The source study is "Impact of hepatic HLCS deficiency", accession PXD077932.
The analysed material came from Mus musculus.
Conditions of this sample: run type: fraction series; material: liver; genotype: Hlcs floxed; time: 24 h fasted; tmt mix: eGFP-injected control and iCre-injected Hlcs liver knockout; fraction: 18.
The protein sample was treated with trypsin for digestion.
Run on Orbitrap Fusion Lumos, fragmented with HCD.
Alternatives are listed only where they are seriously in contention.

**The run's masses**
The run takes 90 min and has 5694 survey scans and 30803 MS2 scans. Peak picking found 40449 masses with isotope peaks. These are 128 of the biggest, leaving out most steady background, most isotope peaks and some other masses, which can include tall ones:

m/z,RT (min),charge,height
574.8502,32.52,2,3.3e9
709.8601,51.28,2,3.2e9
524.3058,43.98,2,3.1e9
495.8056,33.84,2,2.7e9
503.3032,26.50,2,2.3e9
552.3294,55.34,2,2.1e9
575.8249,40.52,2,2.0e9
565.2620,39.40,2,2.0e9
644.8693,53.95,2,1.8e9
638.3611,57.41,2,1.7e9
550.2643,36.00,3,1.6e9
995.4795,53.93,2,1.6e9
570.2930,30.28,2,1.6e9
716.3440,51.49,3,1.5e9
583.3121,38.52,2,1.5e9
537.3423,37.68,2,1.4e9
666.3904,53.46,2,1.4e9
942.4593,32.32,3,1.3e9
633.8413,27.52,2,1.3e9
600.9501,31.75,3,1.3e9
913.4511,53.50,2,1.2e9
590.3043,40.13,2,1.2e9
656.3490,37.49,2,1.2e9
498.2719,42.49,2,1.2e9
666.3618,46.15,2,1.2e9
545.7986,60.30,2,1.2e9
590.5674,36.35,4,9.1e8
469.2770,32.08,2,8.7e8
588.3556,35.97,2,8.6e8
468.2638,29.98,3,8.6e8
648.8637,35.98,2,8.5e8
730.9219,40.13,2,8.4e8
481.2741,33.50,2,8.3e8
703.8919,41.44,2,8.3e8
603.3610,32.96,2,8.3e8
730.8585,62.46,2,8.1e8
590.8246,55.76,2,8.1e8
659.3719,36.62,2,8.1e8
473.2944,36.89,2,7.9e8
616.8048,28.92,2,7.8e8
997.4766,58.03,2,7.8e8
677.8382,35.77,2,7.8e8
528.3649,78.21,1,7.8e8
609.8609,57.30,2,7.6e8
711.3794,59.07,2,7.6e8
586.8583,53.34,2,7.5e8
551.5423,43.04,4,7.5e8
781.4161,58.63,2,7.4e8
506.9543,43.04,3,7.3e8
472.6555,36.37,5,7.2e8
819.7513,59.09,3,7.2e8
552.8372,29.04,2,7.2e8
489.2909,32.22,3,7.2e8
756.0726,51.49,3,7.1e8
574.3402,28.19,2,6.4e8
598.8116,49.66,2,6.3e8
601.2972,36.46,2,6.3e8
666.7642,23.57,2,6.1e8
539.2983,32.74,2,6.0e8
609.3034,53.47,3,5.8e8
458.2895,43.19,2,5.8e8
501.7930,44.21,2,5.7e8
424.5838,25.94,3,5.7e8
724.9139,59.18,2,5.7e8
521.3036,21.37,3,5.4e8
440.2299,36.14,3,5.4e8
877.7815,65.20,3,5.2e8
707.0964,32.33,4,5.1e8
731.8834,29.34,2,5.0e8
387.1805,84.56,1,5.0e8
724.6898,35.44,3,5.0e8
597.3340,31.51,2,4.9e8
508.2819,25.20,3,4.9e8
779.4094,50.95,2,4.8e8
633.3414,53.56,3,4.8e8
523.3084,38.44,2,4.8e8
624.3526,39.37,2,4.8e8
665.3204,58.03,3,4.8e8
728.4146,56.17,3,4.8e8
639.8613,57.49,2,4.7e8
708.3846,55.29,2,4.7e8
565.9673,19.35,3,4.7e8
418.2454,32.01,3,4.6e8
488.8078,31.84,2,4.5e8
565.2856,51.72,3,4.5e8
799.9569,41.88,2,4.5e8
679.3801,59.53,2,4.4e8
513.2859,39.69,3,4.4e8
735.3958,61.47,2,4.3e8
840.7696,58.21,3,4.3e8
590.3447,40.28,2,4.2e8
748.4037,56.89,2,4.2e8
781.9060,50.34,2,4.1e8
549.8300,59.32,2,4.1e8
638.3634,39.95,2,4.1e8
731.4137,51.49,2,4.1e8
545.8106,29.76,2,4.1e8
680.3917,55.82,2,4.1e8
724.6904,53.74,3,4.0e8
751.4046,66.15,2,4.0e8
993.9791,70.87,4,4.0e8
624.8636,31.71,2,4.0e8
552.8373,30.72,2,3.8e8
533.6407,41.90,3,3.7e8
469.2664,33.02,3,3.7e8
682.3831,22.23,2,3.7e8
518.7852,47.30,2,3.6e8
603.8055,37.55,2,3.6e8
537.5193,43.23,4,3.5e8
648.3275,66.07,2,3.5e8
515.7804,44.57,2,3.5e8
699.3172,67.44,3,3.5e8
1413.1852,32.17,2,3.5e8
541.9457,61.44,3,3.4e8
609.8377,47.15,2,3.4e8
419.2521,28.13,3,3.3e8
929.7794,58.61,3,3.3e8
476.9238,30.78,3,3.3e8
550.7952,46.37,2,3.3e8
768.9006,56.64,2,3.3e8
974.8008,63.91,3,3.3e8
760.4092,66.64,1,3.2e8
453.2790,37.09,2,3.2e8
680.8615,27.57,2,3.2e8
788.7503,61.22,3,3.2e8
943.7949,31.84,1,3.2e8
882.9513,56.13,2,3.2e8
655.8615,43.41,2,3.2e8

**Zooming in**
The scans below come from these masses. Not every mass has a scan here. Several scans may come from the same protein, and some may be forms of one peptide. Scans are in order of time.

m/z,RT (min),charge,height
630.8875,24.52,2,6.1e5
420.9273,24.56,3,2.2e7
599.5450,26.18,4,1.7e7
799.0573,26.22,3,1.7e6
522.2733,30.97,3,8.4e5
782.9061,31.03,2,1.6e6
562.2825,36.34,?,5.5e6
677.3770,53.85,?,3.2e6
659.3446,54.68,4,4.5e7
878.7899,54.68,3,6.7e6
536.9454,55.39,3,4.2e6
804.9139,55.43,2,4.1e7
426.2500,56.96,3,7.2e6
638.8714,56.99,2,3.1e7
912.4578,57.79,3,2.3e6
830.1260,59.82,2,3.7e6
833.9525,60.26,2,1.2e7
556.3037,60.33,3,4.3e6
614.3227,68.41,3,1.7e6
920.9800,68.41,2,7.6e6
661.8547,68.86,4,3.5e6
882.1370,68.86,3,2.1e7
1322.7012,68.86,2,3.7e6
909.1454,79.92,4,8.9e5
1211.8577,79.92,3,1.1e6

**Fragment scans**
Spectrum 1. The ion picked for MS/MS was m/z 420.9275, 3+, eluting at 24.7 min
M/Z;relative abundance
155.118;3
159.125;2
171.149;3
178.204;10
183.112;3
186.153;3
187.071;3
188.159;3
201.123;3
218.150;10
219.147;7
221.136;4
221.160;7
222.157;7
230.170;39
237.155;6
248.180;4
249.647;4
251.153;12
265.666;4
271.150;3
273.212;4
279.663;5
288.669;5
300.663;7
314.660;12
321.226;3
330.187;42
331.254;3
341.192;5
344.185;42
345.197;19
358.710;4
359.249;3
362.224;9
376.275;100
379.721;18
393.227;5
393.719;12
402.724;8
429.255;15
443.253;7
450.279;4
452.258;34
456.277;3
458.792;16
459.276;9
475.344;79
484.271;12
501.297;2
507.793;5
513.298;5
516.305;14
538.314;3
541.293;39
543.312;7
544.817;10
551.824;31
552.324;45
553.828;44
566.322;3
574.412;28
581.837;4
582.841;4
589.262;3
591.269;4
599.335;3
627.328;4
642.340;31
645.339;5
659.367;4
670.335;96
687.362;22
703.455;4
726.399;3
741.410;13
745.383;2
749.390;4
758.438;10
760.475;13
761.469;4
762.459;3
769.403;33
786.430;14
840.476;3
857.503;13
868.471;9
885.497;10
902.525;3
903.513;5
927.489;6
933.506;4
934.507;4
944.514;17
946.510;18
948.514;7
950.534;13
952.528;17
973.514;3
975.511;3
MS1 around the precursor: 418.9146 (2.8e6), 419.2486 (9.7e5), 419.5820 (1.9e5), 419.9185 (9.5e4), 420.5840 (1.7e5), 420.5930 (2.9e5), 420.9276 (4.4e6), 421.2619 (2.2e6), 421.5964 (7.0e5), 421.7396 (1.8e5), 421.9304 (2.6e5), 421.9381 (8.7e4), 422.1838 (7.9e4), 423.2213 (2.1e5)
Matches: {"[TMT6plex]-DRGEVVK[TMT6plex]": 0.99}
Fragment assignments:
  376.275 y1
  475.344 y2
  574.412 y3
  703.455 y4
  760.475 y5
  458.792 y6++
  345.197 b1
  501.297 b2
  251.153 b2++
  279.663 b3++
  687.362 b4
  344.185 b4++
  786.430 b5
  393.719 b5++
  885.497 b6
  443.253 b6++
  359.249 y1-NH3
  450.279 y6-NH3++
  484.271 b2-NH3
  541.293 b3-NH3
  271.150 b3-NH3++
  670.335 b4-NH3
  769.403 b5-NH3
  868.471 b6-NH3
  659.367 a4
  758.438 a5
  857.503 a6
  187.071 GE internal
  230.170 intact tag

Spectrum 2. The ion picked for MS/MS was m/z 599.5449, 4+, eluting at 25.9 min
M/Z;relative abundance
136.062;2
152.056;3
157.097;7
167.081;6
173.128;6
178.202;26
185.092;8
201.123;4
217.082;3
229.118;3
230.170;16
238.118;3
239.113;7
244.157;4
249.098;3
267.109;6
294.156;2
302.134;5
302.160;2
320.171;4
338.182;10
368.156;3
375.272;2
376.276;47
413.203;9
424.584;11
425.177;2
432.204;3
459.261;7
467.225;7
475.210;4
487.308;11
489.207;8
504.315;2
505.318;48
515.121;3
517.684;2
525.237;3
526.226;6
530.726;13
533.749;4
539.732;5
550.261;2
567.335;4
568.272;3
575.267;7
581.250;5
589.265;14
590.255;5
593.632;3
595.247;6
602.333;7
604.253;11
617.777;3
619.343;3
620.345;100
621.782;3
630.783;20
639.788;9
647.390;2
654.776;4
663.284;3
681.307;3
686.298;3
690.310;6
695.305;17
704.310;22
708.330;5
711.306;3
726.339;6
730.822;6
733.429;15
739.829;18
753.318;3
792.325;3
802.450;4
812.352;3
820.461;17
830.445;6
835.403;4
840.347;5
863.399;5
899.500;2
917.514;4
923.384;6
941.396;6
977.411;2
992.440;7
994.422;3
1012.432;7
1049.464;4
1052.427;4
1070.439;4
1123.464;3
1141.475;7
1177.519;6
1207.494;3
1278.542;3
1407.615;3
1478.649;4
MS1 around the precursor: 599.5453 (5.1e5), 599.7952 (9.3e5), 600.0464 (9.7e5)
Matches: {"VTHETSAHEGQTEAPSIDEK[TMT6plex]": 0.99}
Fragment assignments:
  376.276 y1
  505.318 y2
  620.345 y3
  733.429 y4
  820.461 y5
  917.514 y6
  459.261 y6++
  201.123 b2
  338.182 b3
  467.225 b4
  568.272 b5
  726.339 b7
  863.399 b8
  432.204 b8++
  992.440 b9
  1049.464 b10
  525.237 b10++
  1177.519 b11
  589.265 b11++
  639.788 b12++
  1407.615 b13
  704.310 b13++
  1478.649 b14
  739.829 b14++
  487.308 y2-H2O
  244.157 y2-H2O++
  602.333 y3-H2O
  302.160 y3-NH3++
  802.450 y5-H2O
  899.500 y6-H2O
  320.171 b3-H2O
  550.261 b5-H2O
  708.330 b7-H2O
  630.783 b12-H2O++
  695.305 b13-H2O++
  730.822 b14-H2O++
  173.128 a2
  835.403 a8
  157.097 PS-CO internal
  167.081 PS-H2O internal
  185.092 PS internal
  229.118 ID internal
  239.113 TH internal
  249.098 HE-H2O internal
  267.109 HE internal
  302.134 TEA internal
  368.156 THE internal
  413.203 PSID internal
  425.177 SAHE internal
  230.170 intact tag

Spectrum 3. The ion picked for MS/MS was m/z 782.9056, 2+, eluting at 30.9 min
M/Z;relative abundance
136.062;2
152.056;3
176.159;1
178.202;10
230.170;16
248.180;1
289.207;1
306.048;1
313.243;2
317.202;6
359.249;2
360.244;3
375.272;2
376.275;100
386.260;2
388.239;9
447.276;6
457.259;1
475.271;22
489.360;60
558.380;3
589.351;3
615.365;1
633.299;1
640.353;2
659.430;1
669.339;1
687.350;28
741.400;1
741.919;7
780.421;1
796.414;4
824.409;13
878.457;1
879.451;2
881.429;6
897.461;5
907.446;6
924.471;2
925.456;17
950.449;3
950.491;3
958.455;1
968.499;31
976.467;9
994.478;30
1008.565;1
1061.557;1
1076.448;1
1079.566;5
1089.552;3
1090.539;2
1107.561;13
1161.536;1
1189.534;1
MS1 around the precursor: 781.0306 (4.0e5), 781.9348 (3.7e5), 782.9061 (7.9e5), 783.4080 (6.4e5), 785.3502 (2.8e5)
Matches: {"[TMT6plex]-SASPDHTC[Trioxidation]IK[TMT6plex]": 0.90}
Fragment assignments:
  376.275 y1
  489.360 y2
  640.353 y3
  741.400 y4
  878.457 y5
  1090.539 y7
  317.202 b1
  388.239 b2
  475.271 b3
  687.350 b5
  824.409 b6
  925.456 b7
  1076.448 b8
  1189.534 b9
  359.249 y1-NH3
  976.467 y6-NH3
  457.259 b3-H2O
  669.339 b5-H2O
  907.446 b7-H2O
  289.207 a1
  360.244 a2
  447.276 a3
  796.414 a6
  897.461 a7
  1161.536 a9
  230.170 intact tag

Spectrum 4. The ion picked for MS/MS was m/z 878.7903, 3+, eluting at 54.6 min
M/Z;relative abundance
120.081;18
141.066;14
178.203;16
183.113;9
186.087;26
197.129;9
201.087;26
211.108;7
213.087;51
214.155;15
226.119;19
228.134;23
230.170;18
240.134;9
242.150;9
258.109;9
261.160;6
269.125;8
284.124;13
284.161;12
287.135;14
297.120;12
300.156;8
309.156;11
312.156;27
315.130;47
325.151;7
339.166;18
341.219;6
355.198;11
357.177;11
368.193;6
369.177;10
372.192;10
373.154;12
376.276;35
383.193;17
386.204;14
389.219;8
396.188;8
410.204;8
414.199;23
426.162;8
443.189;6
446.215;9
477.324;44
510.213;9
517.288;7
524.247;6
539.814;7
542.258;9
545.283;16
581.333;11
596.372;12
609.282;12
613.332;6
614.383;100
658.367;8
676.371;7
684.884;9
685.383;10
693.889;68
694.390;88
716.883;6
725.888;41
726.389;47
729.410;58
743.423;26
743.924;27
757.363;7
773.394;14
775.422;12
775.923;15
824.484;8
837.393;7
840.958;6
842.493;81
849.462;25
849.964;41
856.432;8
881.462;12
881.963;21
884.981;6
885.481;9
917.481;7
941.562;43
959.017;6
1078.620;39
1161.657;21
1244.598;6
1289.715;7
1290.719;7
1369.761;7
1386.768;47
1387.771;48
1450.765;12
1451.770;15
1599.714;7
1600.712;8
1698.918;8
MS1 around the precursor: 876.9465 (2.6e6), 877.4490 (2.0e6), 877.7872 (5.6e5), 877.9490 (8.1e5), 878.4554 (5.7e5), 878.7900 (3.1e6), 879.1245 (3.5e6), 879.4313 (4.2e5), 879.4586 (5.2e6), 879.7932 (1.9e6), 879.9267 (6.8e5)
Matches: {"GGAEVQIFAPDVPQM[Oxidation]HVIDHTK[TMT6plex]": 0.98}
Fragment assignments:
  376.276 y1
  477.324 y2
  614.383 y3
  729.410 y4
  842.493 y5
  941.562 y6
  1078.620 y7
  539.814 y7++
  613.332 y8++
  1450.765 y10
  725.888 y10++
  775.422 y11++
  881.462 y13++
  186.087 b3
  315.130 b4
  414.199 b5
  542.258 b6
  596.372 y3-H2O
  824.484 y5-H2O
  1161.657 y8-CH4SO
  581.333 y8-CH4SO++
  1289.715 y9-CH4SO
  1386.768 y10-CH4SO
  693.889 y10-CH4SO++
  716.883 y10-H2O++
  743.423 y11-CH4SO++
  849.462 y13-CH4SO++
  297.120 b4-H2O
  396.188 b5-H2O
  524.247 b6-H2O
  287.135 a4
  386.204 a5
  258.109 GAE internal
  284.124 APD internal
  300.156 AEV internal
  312.156 PDV internal
  339.166 EVQ-H2O internal
  341.219 VQI internal
  357.177 EVQ internal
  373.154 PQM[Oxidation] internal
  383.193 APDV internal
  389.219 QIF internal
  510.213 PQM[Oxidation]H internal
  609.282 PQM[Oxidation]HV internal
  120.081 immonium F
  230.170 intact tag
  694.390 y10-CH4SO++ 13C
  726.389 y10++ 13C
  743.924 y11-CH4SO++ 13C
  775.923 y11++ 13C
  849.964 y13-CH4SO++ 13C
  881.963 y13++ 13C
  1290.719 y9-CH4SO 13C
  1387.771 y10-CH4SO 13C
  1451.770 y10 13C

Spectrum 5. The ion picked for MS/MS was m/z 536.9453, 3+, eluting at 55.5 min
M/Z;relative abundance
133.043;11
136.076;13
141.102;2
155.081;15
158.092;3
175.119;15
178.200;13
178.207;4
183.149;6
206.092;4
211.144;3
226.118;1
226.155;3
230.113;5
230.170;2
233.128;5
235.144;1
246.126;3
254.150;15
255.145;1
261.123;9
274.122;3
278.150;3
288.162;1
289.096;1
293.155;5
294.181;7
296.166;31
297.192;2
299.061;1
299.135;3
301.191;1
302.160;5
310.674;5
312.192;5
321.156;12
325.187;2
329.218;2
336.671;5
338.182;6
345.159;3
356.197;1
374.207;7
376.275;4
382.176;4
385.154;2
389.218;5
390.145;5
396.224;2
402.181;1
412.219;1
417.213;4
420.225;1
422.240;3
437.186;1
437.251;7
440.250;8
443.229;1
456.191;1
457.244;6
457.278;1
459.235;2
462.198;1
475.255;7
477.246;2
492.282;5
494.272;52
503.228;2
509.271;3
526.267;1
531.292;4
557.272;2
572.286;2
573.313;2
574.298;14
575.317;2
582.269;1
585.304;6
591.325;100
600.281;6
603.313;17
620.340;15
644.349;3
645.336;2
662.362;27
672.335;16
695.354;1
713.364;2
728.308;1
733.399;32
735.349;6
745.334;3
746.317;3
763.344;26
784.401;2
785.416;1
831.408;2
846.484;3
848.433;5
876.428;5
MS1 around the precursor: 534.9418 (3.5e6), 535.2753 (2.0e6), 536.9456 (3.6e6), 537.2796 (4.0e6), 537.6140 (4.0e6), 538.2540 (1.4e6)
Matches: {"YPITQC[Carbamidomethyl]LAAPGVYR": 0.98}
Fragment assignments:
  175.119 y1
  338.182 y2
  437.251 y3
  494.272 y4
  591.325 y5
  296.166 y5++
  662.362 y6
  733.399 y7
  846.484 y8
  261.123 b2
  374.207 b3
  475.255 b4
  603.313 b5
  763.344 b6
  876.428 b7
  158.092 y1-NH3
  321.156 y2-NH3
  420.225 y3-NH3
  477.246 y4-NH3
  574.298 y5-NH3
  645.336 y6-NH3
  356.197 b3-H2O
  457.244 b4-H2O
  585.304 b5-H2O
  745.334 b6-H2O
  746.317 b6-NH3
  233.128 a2
  575.317 a5
  735.349 a6
  848.433 a7
  155.081 PG internal
  183.149 PI-CO internal
  211.144 PI internal
  226.118 APG internal
  230.113 TQ internal
  246.126 C[Carbamidomethyl]L-CO internal
  254.150 PGV internal
  274.122 C[Carbamidomethyl]L internal
  289.096 QC[Carbamidomethyl] internal
  294.181 PIT-H2O internal
  312.192 PIT internal
  325.187 APGV internal
  345.159 C[Carbamidomethyl]LA internal
  390.145 TQC[Carbamidomethyl] internal
  402.181 QC[Carbamidomethyl]L internal
  417.213 PGVY internal
  440.250 PITQ internal
  503.228 ITQC[Carbamidomethyl] internal
  600.281 PITQC[Carbamidomethyl] internal
  713.364 PITQC[Carbamidomethyl]L internal
  133.043 immonium C(cam)
  136.076 immonium Y

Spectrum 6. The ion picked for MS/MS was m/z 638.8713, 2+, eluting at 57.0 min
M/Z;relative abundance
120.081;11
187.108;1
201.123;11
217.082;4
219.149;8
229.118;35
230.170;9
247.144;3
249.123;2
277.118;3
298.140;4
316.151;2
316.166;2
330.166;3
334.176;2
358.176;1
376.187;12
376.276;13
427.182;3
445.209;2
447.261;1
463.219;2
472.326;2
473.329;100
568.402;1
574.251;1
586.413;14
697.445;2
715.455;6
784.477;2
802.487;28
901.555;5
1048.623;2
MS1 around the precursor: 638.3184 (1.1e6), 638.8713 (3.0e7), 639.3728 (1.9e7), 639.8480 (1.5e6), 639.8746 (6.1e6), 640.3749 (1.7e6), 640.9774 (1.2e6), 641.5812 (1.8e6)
Matches: {"VEFVSELPK[TMT6plex]": 0.99}
Fragment assignments:
  376.276 y1
  473.329 y2
  586.413 y3
  715.455 y4
  802.487 y5
  901.555 y6
  1048.623 y7
  229.118 b2
  376.187 b3
  568.402 y3-H2O
  697.445 y4-H2O
  784.477 y5-H2O
  358.176 b3-H2O
  201.123 a2
  187.108 VS internal
  217.082 SE internal
  219.149 FV-CO internal
  247.144 FV internal
  249.123 EF-CO internal
  277.118 EF internal
  298.140 VSE-H2O internal
  316.151 VSE internal
  316.166 FVS-H2O internal
  330.166 SEL internal
  334.176 FVS internal
  463.219 EFVS internal
  120.081 immonium F
  230.170 intact tag

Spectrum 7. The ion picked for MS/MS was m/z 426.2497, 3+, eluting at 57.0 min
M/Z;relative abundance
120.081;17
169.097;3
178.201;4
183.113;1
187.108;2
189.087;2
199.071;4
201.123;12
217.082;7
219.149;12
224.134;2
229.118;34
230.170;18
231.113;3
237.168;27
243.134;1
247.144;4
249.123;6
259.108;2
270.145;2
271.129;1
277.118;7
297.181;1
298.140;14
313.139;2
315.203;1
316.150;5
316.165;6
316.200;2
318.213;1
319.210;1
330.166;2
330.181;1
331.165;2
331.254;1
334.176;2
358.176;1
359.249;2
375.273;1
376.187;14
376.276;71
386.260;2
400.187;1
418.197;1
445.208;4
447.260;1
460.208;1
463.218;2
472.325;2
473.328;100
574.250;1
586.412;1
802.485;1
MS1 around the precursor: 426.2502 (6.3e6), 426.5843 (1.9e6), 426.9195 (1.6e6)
The same neutral mass as scan 6, at another charge and at about the same time. The peaks in common include scan 6's b2, b3, y1, y2, y3 and y5.
Matches: {"VEFVSELPK[TMT6plex]": 0.99}
Fragment assignments:
  376.276 y1
  473.328 y2
  237.168 y2++
  586.412 y3
  802.485 y5
  229.118 b2
  376.187 b3
  359.249 y1-NH3
  358.176 b3-H2O
  201.123 a2
  169.097 VS-H2O internal
  187.108 VS internal
  189.087 SE-CO internal
  199.071 SE-H2O internal
  217.082 SE internal
  219.149 FV-CO internal
  243.134 EL internal
  247.144 FV internal
  249.123 EF-CO internal
  259.108 EF-H2O internal
  277.118 EF internal
  298.140 VSE-H2O internal
  316.150 VSE internal
  316.165 FVS-H2O internal
  330.166 SEL internal
  334.176 FVS internal
  463.218 EFVS internal
  120.081 immonium F
  230.170 intact tag

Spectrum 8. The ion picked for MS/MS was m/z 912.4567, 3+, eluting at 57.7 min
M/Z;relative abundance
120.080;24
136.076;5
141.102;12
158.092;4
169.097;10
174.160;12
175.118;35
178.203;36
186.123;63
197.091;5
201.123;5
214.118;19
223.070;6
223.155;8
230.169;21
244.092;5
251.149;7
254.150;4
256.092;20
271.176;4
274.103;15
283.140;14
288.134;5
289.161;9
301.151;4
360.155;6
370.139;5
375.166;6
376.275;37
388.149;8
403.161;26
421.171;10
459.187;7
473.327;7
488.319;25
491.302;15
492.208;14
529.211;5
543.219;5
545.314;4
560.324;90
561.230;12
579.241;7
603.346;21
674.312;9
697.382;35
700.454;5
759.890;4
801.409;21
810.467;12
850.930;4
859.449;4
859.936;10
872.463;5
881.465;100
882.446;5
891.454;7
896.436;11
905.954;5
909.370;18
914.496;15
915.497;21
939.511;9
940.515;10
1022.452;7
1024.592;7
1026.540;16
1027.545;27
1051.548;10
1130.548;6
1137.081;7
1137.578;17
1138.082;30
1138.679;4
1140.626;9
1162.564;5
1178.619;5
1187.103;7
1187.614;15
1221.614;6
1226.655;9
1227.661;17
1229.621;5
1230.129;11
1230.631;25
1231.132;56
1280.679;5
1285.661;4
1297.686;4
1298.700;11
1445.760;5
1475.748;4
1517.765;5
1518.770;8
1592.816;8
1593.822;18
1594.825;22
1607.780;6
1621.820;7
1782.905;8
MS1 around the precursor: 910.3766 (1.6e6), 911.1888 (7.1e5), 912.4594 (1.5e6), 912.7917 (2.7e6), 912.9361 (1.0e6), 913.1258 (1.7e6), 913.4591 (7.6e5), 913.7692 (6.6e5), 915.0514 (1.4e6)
Matches: {"NVSVTAYRPLGGSGGGFHLM[Oxidation]DDTVIR": 0.60}
Fragment assignments:
  175.118 y1
  488.319 y4
  603.346 y5
  214.118 b2
  301.151 b3
  158.092 y1-NH3
  271.176 y2-NH3
  801.409 y7-CH4SO
  914.496 y8-CH4SO
  1051.548 y9-CH4SO
  197.091 b2-NH3
  283.140 b3-H2O
  1285.661 b13-NH3
  186.123 a2
  120.080 immonium F
  136.076 immonium Y

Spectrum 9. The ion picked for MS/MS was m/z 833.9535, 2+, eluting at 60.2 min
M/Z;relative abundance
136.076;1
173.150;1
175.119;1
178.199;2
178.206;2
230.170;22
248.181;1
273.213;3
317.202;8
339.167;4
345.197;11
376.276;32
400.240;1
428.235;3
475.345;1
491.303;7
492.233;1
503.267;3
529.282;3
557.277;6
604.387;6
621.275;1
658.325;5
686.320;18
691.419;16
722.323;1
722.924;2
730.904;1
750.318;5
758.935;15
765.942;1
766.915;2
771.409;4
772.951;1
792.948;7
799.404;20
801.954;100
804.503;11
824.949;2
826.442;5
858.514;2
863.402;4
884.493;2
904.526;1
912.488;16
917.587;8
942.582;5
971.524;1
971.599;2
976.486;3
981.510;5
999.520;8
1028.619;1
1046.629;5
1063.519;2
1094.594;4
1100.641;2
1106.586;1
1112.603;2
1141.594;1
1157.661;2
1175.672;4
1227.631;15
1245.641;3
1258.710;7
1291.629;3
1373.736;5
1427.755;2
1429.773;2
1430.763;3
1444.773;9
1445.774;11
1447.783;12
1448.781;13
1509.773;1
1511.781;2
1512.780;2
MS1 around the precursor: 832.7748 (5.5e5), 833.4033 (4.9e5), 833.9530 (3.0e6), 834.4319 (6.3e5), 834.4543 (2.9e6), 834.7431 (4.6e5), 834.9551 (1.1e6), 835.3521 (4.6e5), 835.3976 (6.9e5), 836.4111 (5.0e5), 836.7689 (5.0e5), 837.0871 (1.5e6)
Matches: {"[TMT6plex]-DM[Oxidation]EELLSLDK[TMT6plex]": 0.99}
Fragment assignments:
  376.276 y1
  491.303 y2
  604.387 y3
  691.419 y4
  804.503 y5
  917.587 y6
  1046.629 y7
  1175.672 y8
  345.197 b1
  492.233 b2
  621.275 b3
  750.318 b4
  863.402 b5
  976.486 b6
  1063.519 b7
  1291.629 b9
  1028.619 y7-H2O
  1157.661 y8-H2O
  1258.710 y9-CH4SO
  428.235 b2-CH4SO
  557.277 b3-CH4SO
  686.320 b4-CH4SO
  799.404 b5-CH4SO
  912.488 b6-CH4SO
  999.520 b7-CH4SO
  1112.603 b8-CH4SO
  1227.631 b9-CH4SO
  317.202 a1
  722.323 a4
  801.954 prec-CH4SO++
  824.949 prec-H2O++
  230.170 intact tag

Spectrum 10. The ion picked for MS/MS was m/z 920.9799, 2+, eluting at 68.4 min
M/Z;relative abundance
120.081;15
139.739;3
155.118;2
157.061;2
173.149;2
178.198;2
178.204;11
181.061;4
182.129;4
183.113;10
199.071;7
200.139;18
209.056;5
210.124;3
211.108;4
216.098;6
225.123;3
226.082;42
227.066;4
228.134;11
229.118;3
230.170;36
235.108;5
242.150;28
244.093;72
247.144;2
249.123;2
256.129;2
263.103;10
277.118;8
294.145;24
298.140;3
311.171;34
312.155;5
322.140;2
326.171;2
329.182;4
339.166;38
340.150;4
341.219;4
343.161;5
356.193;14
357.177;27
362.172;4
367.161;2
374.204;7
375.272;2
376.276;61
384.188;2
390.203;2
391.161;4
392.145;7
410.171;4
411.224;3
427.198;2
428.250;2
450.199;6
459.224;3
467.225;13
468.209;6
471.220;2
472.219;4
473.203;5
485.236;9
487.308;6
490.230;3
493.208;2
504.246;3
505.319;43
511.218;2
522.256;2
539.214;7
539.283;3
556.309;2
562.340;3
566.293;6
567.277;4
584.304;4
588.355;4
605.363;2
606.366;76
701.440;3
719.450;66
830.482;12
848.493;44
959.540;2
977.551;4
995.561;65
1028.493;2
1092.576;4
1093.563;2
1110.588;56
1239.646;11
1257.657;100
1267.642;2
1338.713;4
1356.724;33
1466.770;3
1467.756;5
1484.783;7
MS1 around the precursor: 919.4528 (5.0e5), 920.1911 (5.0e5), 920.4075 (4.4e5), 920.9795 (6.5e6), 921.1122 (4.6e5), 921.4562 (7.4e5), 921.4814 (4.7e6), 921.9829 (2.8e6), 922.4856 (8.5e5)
Matches: {"ENIQVFDFELTEK[TMT6plex]": 0.99}
Fragment assignments:
  376.276 y1
  505.319 y2
  606.366 y3
  719.450 y4
  848.493 y5
  995.561 y6
  1110.588 y7
  1257.657 y8
  1356.724 y9
  1484.783 y10
  244.093 b2
  357.177 b3
  485.236 b4
  584.304 b5
  487.308 y2-H2O
  588.355 y3-H2O
  701.440 y4-H2O
  830.482 y5-H2O
  977.551 y6-H2O
  1092.576 y7-H2O
  1093.563 y7-NH3
  1239.646 y8-H2O
  1338.713 y9-H2O
  1466.770 y10-H2O
  1467.756 y10-NH3
  226.082 b2-H2O
  227.066 b2-NH3
  339.166 b3-H2O
  340.150 b3-NH3
  467.225 b4-H2O
  468.209 b4-NH3
  566.293 b5-H2O
  567.277 b5-NH3
  216.098 a2
  329.182 a3
  556.309 a5
  200.139 NI-CO internal
  228.134 NI internal
  235.108 FD-CO internal
  242.150 IQ internal
  247.144 VF internal
  249.123 FE-CO internal
  263.103 FD internal
  277.118 FE internal
  341.219 IQV internal
  356.193 NIQ internal
  362.172 VFD internal
  390.203 FEL internal
  392.145 DFE internal
  410.171 FDF internal
  490.230 QVFD internal
  539.214 FDFE internal
  120.081 immonium F
  230.170 intact tag

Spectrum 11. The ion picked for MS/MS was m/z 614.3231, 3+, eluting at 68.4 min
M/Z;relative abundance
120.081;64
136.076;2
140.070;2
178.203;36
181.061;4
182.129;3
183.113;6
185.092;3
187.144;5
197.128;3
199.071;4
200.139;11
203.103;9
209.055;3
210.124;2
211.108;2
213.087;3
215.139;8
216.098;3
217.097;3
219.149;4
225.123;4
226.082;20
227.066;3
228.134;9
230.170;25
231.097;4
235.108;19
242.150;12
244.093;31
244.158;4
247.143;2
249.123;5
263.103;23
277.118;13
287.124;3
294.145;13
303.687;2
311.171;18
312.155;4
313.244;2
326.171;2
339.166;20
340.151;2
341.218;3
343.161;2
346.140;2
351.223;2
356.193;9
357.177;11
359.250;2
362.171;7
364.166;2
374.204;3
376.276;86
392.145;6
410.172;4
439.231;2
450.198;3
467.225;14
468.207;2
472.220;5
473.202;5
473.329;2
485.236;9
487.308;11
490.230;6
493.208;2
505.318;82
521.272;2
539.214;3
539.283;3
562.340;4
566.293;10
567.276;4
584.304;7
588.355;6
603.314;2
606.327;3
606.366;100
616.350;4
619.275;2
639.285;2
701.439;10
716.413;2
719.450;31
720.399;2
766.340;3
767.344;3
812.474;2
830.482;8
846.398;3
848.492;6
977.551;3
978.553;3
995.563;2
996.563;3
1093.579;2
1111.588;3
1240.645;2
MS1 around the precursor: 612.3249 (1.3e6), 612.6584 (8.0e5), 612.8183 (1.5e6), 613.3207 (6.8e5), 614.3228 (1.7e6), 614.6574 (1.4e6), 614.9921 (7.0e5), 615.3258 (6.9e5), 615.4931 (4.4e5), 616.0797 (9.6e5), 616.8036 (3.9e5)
The same neutral mass as scan 10, at another charge and at about the same time. The peaks in common include that scan's b4, b5, y1, y2, y3, y4, y5 and y6.
Matches: {"ENIQVFDFELTEK[TMT6plex]": 0.99}
Fragment assignments:
  376.276 y1
  505.318 y2
  606.366 y3
  303.687 y3++
  719.450 y4
  848.492 y5
  995.563 y6
  244.093 b2
  357.177 b3
  485.236 b4
  584.304 b5
  846.398 b7
  359.250 y1-NH3
  487.308 y2-H2O
  244.158 y2-H2O++
  588.355 y3-H2O
  701.439 y4-H2O
  351.223 y4-H2O++
  830.482 y5-H2O
  977.551 y6-H2O
  226.082 b2-H2O
  227.066 b2-NH3
  339.166 b3-H2O
  340.151 b3-NH3
  467.225 b4-H2O
  468.207 b4-NH3
  566.293 b5-H2O
  567.276 b5-NH3
  216.098 a2
  187.144 LT-CO internal
  197.128 LT-H2O internal
  200.139 NI-CO internal
  203.103 TE-CO internal
  213.087 TE-H2O internal
  215.139 LT internal
  219.149 VF-CO internal
  228.134 NI internal
  231.097 TE internal
  235.108 FD-CO internal
  242.150 IQ internal
  247.143 VF internal
  249.123 FE-CO internal
  263.103 FD internal
  277.118 FE internal
  341.218 IQV internal
  356.193 NIQ internal
  362.171 VFD internal
  392.145 DFE internal
  410.172 FDF internal
  490.230 QVFD internal
  539.214 FDFE internal
  120.081 immonium F
  230.170 intact tag
  978.553 y6-H2O 13C
  996.563 y6 13C

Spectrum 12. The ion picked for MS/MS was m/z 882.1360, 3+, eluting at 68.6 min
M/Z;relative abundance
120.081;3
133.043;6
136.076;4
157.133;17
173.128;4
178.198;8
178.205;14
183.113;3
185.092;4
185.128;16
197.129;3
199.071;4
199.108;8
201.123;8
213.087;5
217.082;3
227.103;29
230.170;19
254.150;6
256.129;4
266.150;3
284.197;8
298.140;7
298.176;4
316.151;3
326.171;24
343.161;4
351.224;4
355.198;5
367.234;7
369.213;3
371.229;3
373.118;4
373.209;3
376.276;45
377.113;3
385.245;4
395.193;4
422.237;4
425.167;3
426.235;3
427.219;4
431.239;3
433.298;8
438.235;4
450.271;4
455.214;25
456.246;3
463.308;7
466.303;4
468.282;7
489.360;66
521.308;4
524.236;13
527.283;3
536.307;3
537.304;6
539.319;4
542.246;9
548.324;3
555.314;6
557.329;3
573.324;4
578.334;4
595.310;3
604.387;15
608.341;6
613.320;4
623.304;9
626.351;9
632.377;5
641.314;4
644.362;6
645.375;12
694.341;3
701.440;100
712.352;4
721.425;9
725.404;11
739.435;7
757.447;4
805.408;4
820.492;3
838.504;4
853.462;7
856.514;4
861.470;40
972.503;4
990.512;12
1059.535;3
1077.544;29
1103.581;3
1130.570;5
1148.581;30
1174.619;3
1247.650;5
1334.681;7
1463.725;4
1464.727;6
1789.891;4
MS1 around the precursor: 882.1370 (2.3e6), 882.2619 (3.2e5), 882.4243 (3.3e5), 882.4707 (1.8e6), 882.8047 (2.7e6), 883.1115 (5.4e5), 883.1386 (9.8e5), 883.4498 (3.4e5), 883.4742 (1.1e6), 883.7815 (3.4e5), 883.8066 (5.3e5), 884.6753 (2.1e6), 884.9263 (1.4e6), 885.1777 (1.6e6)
Matches: {"AIVTTASLVPEVESVASEC[Carbamidomethyl]PDLK[TMT6plex]": 0.99}
Fragment assignments:
  376.276 y1
  489.360 y2
  604.387 y3
  701.440 y4
  351.224 y4++
  861.470 y5
  431.239 y5++
  990.512 y6
  1077.544 y7
  1148.581 y8
  1247.650 y9
  1334.681 y10
  1463.725 y11
  185.128 b2
  284.197 b3
  385.245 b4
  557.329 b6
  644.362 b7
  757.447 b8
  856.514 b9
  422.237 y5-H2O++
  972.503 y6-H2O
  1059.535 y7-H2O
  367.234 b4-H2O
  468.282 b5-H2O
  539.319 b6-H2O
  626.351 b7-H2O
  739.435 b8-H2O
  838.504 b9-H2O
  157.133 a2
  173.128 VT-CO internal
  183.113 VT-H2O internal
  185.092 PD-CO internal
  197.129 VP internal
  199.071 ES-H2O internal
  199.108 PE-CO internal
  201.123 VT internal
  213.087 PD internal
  217.082 ES internal
  227.103 PE internal
  298.140 VES-H2O internal
  316.151 VES internal
  326.171 VPE internal
  371.229 ASLV internal
  373.118 C[Carbamidomethyl]PD internal
  373.209 VTTA internal
  377.113 SEC[Carbamidomethyl] internal
  455.214 PEVE internal
  542.246 PEVES internal
  641.314 PEVESV internal
  133.043 immonium C(cam)
  230.170 intact tag
  1464.727 y11 13C

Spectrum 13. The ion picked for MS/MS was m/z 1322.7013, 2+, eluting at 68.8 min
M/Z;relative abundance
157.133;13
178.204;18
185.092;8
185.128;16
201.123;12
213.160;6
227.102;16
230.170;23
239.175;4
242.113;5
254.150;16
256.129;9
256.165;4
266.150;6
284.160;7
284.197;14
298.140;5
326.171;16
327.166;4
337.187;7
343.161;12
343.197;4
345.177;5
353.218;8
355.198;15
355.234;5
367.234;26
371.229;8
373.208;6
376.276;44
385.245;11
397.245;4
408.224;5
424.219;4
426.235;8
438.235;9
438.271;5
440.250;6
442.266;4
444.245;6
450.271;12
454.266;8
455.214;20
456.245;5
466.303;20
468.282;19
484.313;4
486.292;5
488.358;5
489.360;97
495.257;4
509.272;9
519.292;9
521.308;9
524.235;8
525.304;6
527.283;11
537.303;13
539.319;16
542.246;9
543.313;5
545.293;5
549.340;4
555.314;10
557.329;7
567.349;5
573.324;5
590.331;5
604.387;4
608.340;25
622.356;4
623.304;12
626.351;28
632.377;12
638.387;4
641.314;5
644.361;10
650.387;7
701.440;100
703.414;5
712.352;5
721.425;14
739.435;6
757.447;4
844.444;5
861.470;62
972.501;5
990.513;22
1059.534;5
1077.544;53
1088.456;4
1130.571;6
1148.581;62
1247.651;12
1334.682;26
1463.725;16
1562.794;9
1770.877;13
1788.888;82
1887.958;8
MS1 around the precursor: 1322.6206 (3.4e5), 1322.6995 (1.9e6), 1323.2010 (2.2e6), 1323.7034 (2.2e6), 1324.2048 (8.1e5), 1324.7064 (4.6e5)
The same neutral mass as scan 12, at another charge and at about the same time. The peaks in common include scan 12's y4, y5, y6, y7, y8, y9, y10 and y11.
Matches: {"AIVTTASLVPEVESVASEC[Carbamidomethyl]PDLK[TMT6plex]": 0.99}
Fragment assignments:
  376.276 y1
  489.360 y2
  604.387 y3
  701.440 y4
  861.470 y5
  990.513 y6
  1077.544 y7
  1148.581 y8
  1247.651 y9
  1334.682 y10
  1463.725 y11
  1562.794 y12
  1788.888 y14
  1887.958 y15
  185.128 b2
  284.197 b3
  385.245 b4
  486.292 b5
  557.329 b6
  644.361 b7
  757.447 b8
  844.444 y5-NH3
  972.501 y6-H2O
  1059.534 y7-H2O
  1770.877 y14-H2O
  367.234 b4-H2O
  468.282 b5-H2O
  539.319 b6-H2O
  626.351 b7-H2O
  739.435 b8-H2O
  157.133 a2
  201.123 VT internal
  213.160 IV internal
  227.102 PE internal
  326.171 VPE internal
  345.177 SVAS internal
  371.229 ASLV internal
  373.208 VTTA internal
  397.245 SLVP internal
  455.214 PEVE internal
  542.246 PEVES internal
  641.314 PEVESV internal
  230.170 intact tag

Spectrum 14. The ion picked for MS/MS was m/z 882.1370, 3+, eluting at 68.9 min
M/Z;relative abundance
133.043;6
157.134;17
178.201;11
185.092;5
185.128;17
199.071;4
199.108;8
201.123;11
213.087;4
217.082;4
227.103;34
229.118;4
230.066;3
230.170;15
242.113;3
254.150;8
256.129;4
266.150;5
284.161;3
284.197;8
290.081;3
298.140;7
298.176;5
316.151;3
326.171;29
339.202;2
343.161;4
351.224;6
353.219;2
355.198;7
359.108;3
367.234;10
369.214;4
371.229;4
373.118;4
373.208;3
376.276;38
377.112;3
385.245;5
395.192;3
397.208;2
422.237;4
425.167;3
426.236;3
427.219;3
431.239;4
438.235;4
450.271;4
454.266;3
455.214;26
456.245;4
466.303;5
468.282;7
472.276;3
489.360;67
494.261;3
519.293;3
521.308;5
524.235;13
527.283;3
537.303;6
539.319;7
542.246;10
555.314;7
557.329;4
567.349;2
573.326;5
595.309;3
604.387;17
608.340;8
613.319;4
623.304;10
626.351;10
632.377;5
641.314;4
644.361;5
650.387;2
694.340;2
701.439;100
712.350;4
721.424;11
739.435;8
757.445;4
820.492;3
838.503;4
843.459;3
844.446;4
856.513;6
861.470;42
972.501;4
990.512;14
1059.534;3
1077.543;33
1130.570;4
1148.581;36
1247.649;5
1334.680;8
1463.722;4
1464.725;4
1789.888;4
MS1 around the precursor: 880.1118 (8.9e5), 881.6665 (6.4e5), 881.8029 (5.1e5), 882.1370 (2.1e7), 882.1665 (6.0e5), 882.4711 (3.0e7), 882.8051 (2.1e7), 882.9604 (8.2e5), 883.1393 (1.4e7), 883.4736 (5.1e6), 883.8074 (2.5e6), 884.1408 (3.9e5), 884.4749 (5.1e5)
Same neutral mass as scan 13, in a different charge state and at about the same time. Shared peaks include that scan's y4, y5, y6, y7, y8, y9, y10 and y11.
Matches: {"AIVTTASLVPEVESVASEC[Carbamidomethyl]PDLK[TMT6plex]": 0.99}
Fragment assignments:
  376.276 y1
  489.360 y2
  604.387 y3
  701.439 y4
  351.224 y4++
  861.470 y5
  431.239 y5++
  990.512 y6
  1077.543 y7
  1148.581 y8
  1247.649 y9
  1334.680 y10
  1463.722 y11
  185.128 b2
  284.197 b3
  385.245 b4
  557.329 b6
  644.361 b7
  757.445 b8
  856.513 b9
  843.459 y5-H2O
  844.446 y5-NH3
  422.237 y5-H2O++
  972.501 y6-H2O
  1059.534 y7-H2O
  367.234 b4-H2O
  468.282 b5-H2O
  539.319 b6-H2O
  626.351 b7-H2O
  739.435 b8-H2O
  838.503 b9-H2O
  157.134 a2
  185.092 PD-CO internal
  199.071 ES-H2O internal
  199.108 PE-CO internal
  201.123 VT internal
  213.087 PD internal
  217.082 ES internal
  227.103 PE internal
  229.118 EV internal
  290.081 EC[Carbamidomethyl] internal
  298.140 VES-H2O internal
  316.151 VES internal
  326.171 VPE internal
  371.229 ASLV internal
  373.118 C[Carbamidomethyl]PD internal
  373.208 VTTA internal
  377.112 SEC[Carbamidomethyl] internal
  455.214 PEVE internal
  542.246 PEVES internal
  641.314 PEVESV internal
  133.043 immonium C(cam)
  230.170 intact tag
  1464.725 y11 13C

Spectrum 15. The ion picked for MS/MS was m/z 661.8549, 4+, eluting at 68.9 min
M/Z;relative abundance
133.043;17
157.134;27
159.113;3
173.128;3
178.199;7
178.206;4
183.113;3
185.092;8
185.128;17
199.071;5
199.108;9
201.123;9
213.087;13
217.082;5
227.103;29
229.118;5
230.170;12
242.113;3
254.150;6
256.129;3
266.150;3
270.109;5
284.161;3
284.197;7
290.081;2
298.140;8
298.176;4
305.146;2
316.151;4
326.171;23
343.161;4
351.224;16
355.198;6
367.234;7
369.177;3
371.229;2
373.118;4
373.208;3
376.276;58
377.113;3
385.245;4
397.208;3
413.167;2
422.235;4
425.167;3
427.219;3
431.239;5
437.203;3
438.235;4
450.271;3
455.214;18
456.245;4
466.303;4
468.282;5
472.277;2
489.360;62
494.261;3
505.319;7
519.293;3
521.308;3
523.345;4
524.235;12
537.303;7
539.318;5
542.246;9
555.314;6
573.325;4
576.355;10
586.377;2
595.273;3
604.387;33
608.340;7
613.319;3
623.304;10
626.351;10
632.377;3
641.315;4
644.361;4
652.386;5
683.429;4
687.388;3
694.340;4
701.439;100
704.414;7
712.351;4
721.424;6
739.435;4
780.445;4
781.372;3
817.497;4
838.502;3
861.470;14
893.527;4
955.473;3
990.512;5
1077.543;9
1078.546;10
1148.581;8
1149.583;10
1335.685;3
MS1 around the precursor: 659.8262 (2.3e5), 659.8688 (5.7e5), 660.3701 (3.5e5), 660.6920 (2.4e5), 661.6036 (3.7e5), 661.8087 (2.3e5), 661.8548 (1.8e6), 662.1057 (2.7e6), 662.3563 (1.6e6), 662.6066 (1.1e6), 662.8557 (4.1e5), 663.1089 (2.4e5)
The same neutral mass as scan 14, in a different charge state and at about the same time. The peaks in common include that scan's y3, y4, y4++, y5, y5++, y6, y7 and y8.
Matches: {"AIVTTASLVPEVESVASEC[Carbamidomethyl]PDLK[TMT6plex]": 0.99}
Fragment assignments:
  376.276 y1
  489.360 y2
  604.387 y3
  701.439 y4
  351.224 y4++
  861.470 y5
  431.239 y5++
  990.512 y6
  1077.543 y7
  1148.581 y8
  185.128 b2
  284.197 b3
  385.245 b4
  644.361 b7
  586.377 y3-H2O
  683.429 y4-H2O
  422.235 y5-H2O++
  367.234 b4-H2O
  468.282 b5-H2O
  539.318 b6-H2O
  626.351 b7-H2O
  739.435 b8-H2O
  838.502 b9-H2O
  157.134 a2
  173.128 VT-CO internal
  183.113 VT-H2O internal
  185.092 PD-CO internal
  199.071 ES-H2O internal
  199.108 PE-CO internal
  201.123 VT internal
  213.087 PD internal
  217.082 ES internal
  227.103 PE internal
  229.118 EV internal
  290.081 EC[Carbamidomethyl] internal
  298.140 VES-H2O internal
  316.151 VES internal
  326.171 VPE internal
  371.229 ASLV internal
  373.118 C[Carbamidomethyl]PD internal
  373.208 VTTA internal
  377.113 SEC[Carbamidomethyl] internal
  455.214 PEVE internal
  542.246 PEVES internal
  641.315 PEVESV internal
  133.043 immonium C(cam)
  230.170 intact tag
  1078.546 y7 13C
  1149.583 y8 13C

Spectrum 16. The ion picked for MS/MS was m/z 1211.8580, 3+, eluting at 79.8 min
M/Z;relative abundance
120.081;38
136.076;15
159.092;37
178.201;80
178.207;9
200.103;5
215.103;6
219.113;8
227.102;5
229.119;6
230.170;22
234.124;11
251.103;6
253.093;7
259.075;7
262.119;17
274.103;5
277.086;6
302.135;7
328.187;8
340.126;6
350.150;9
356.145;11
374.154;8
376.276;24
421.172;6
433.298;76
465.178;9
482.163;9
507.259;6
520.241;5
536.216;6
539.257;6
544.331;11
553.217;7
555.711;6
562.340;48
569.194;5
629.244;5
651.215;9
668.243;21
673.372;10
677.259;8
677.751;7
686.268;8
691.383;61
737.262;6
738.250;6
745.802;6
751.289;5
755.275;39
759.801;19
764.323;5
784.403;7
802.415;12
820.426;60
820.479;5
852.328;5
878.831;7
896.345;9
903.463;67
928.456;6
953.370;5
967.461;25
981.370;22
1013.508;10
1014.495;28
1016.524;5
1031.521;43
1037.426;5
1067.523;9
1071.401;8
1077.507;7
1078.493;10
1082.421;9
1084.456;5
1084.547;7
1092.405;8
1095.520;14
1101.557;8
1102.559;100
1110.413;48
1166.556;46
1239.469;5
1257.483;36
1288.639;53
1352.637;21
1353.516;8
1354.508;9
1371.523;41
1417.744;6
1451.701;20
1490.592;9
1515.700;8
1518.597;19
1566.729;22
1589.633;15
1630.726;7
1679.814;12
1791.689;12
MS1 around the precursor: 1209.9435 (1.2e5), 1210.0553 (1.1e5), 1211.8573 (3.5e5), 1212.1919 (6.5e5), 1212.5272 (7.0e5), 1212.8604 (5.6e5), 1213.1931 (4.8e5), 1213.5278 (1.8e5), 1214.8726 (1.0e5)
Matches: {"WNDHDSPEEFNFASDVLDYWAQM[Oxidation]EEEGK[TMT6plex]": 0.99}
Fragment assignments:
  376.276 y1
  433.298 y2
  562.340 y3
  691.383 y4
  820.426 y5
  967.461 y6
  1095.520 y7
  1166.556 y8
  1352.637 y9
  1515.700 y10
  1630.726 y11
  553.217 b4
  668.243 b5
  755.275 b6
  852.328 b7
  981.370 b8
  1110.413 b9
  555.711 b9++
  1257.483 b10
  629.244 b10++
  1371.523 b11
  686.268 b11++
  1518.597 b12
  759.801 b12++
  1589.633 b13
  1791.689 b15
  896.345 b15++
  544.331 y3-H2O
  673.372 y4-H2O
  802.415 y5-H2O
  903.463 y6-CH4SO
  1031.521 y7-CH4SO
  1077.507 y7-H2O
  1078.493 y7-NH3
  539.257 y7-H2O++
  1102.559 y8-CH4SO
  1288.639 y9-CH4SO
  1451.701 y10-CH4SO
  1566.729 y11-CH4SO
  1679.814 y12-CH4SO
  651.215 b5-NH3
  737.262 b6-H2O
  738.250 b6-NH3
  1092.405 b9-H2O
  1239.469 b10-H2O
  1353.516 b11-H2O
  1354.508 b11-NH3
  677.259 b11-H2O++
  677.751 b11-NH3++
  751.289 b12-NH3++
  953.370 a8
  1082.421 a9
  1490.592 a12
  200.103 AQ internal
  215.103 DV internal
  219.113 FA internal
  227.102 PE internal
  229.119 LD internal
  234.124 FN-CO internal
  253.093 DH internal
  259.075 M[Oxidation]E-H2O internal
  262.119 FN internal
  274.103 ASD internal
  277.086 M[Oxidation]E internal
  302.135 SDV internal
  328.187 DVL internal
  340.126 HDS internal
  350.150 YW internal
  356.145 PEE internal
  421.172 FASD internal
  465.178 DYW internal
  482.163 NDHD internal
  536.216 DYWA internal
  764.323 PEEFNF internal
  120.081 immonium F
  136.076 immonium Y
  159.092 immonium W
  230.170 intact tag

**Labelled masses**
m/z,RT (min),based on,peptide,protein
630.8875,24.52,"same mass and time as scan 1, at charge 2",[TMT6plex]-DRGEVVK[TMT6plex],Acsm1
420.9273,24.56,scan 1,[TMT6plex]-DRGEVVK[TMT6plex],Acsm1
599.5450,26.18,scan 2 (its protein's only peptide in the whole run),VTHETSAHEGQTEAPSIDEK[TMT6plex],Uchl3 (or a close relative) (rests on one peptide)
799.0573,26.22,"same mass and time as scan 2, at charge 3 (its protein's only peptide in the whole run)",VTHETSAHEGQTEAPSIDEK[TMT6plex],Uchl3 (or a close relative) (rests on one peptide)
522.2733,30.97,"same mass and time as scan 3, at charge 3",[TMT6plex]-SASPDHTC[Trioxidation]IK[TMT6plex],Acsm1
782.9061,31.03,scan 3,[TMT6plex]-SASPDHTC[Trioxidation]IK[TMT6plex],Acsm1
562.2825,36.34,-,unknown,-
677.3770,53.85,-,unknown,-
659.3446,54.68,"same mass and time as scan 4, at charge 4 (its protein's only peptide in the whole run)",GGAEVQIFAPDVPQM[Oxidation]HVIDHTK[TMT6plex],Gatd3 (rests on one peptide)
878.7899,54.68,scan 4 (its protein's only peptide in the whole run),GGAEVQIFAPDVPQM[Oxidation]HVIDHTK[TMT6plex],Gatd3 (rests on one peptide)
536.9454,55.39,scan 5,YPITQC[Carbamidomethyl]LAAPGVYR,Acsm1
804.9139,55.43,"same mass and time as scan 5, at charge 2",YPITQC[Carbamidomethyl]LAAPGVYR,Acsm1
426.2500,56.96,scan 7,VEFVSELPK[TMT6plex],Acsm1
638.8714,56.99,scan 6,VEFVSELPK[TMT6plex],Acsm1
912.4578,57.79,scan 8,NVSVTAYRPLGGSGGGFHLM[Oxidation]DDTVIR (uncertain),"Akr1e2, if the peptide is right"
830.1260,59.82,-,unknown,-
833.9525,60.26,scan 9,[TMT6plex]-DM[Oxidation]EELLSLDK[TMT6plex],Akr1e2
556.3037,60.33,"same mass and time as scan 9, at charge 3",[TMT6plex]-DM[Oxidation]EELLSLDK[TMT6plex],Akr1e2
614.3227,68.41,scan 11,ENIQVFDFELTEK[TMT6plex],Akr1e2
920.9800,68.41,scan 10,ENIQVFDFELTEK[TMT6plex],Akr1e2
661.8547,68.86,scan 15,AIVTTASLVPEVESVASEC[Carbamidomethyl]PDLK[TMT6plex],Acsm1
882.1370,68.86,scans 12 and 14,AIVTTASLVPEVESVASEC[Carbamidomethyl]PDLK[TMT6plex],Acsm1
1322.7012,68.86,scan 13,AIVTTASLVPEVESVASEC[Carbamidomethyl]PDLK[TMT6plex],Acsm1
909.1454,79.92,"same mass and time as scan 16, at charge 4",WNDHDSPEEFNFASDVLDYWAQM[Oxidation]EEEGK[TMT6plex],Acsm1
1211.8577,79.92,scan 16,WNDHDSPEEFNFASDVLDYWAQM[Oxidation]EEEGK[TMT6plex],Acsm1

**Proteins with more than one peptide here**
- Scans 1, 3, 5, 6, 7, 12, 13, 14, 15 and 16: 6 peptides of Acyl-coenzyme A synthetase ACSM1, mitochondrial (Acsm1, Q91VA0). These scans cover residues 36-63, 157-179, 201-210, 305-318, 502-508 and 546-554 of its 573 residues.
- Scans 9, 10 and 11: 2 peptides of 1,5-anhydro-D-fructose reductase (Akr1e2, Q9DCT1). These scans cover residues 257-279 of its 301 residues. Scan 8 may belong here too.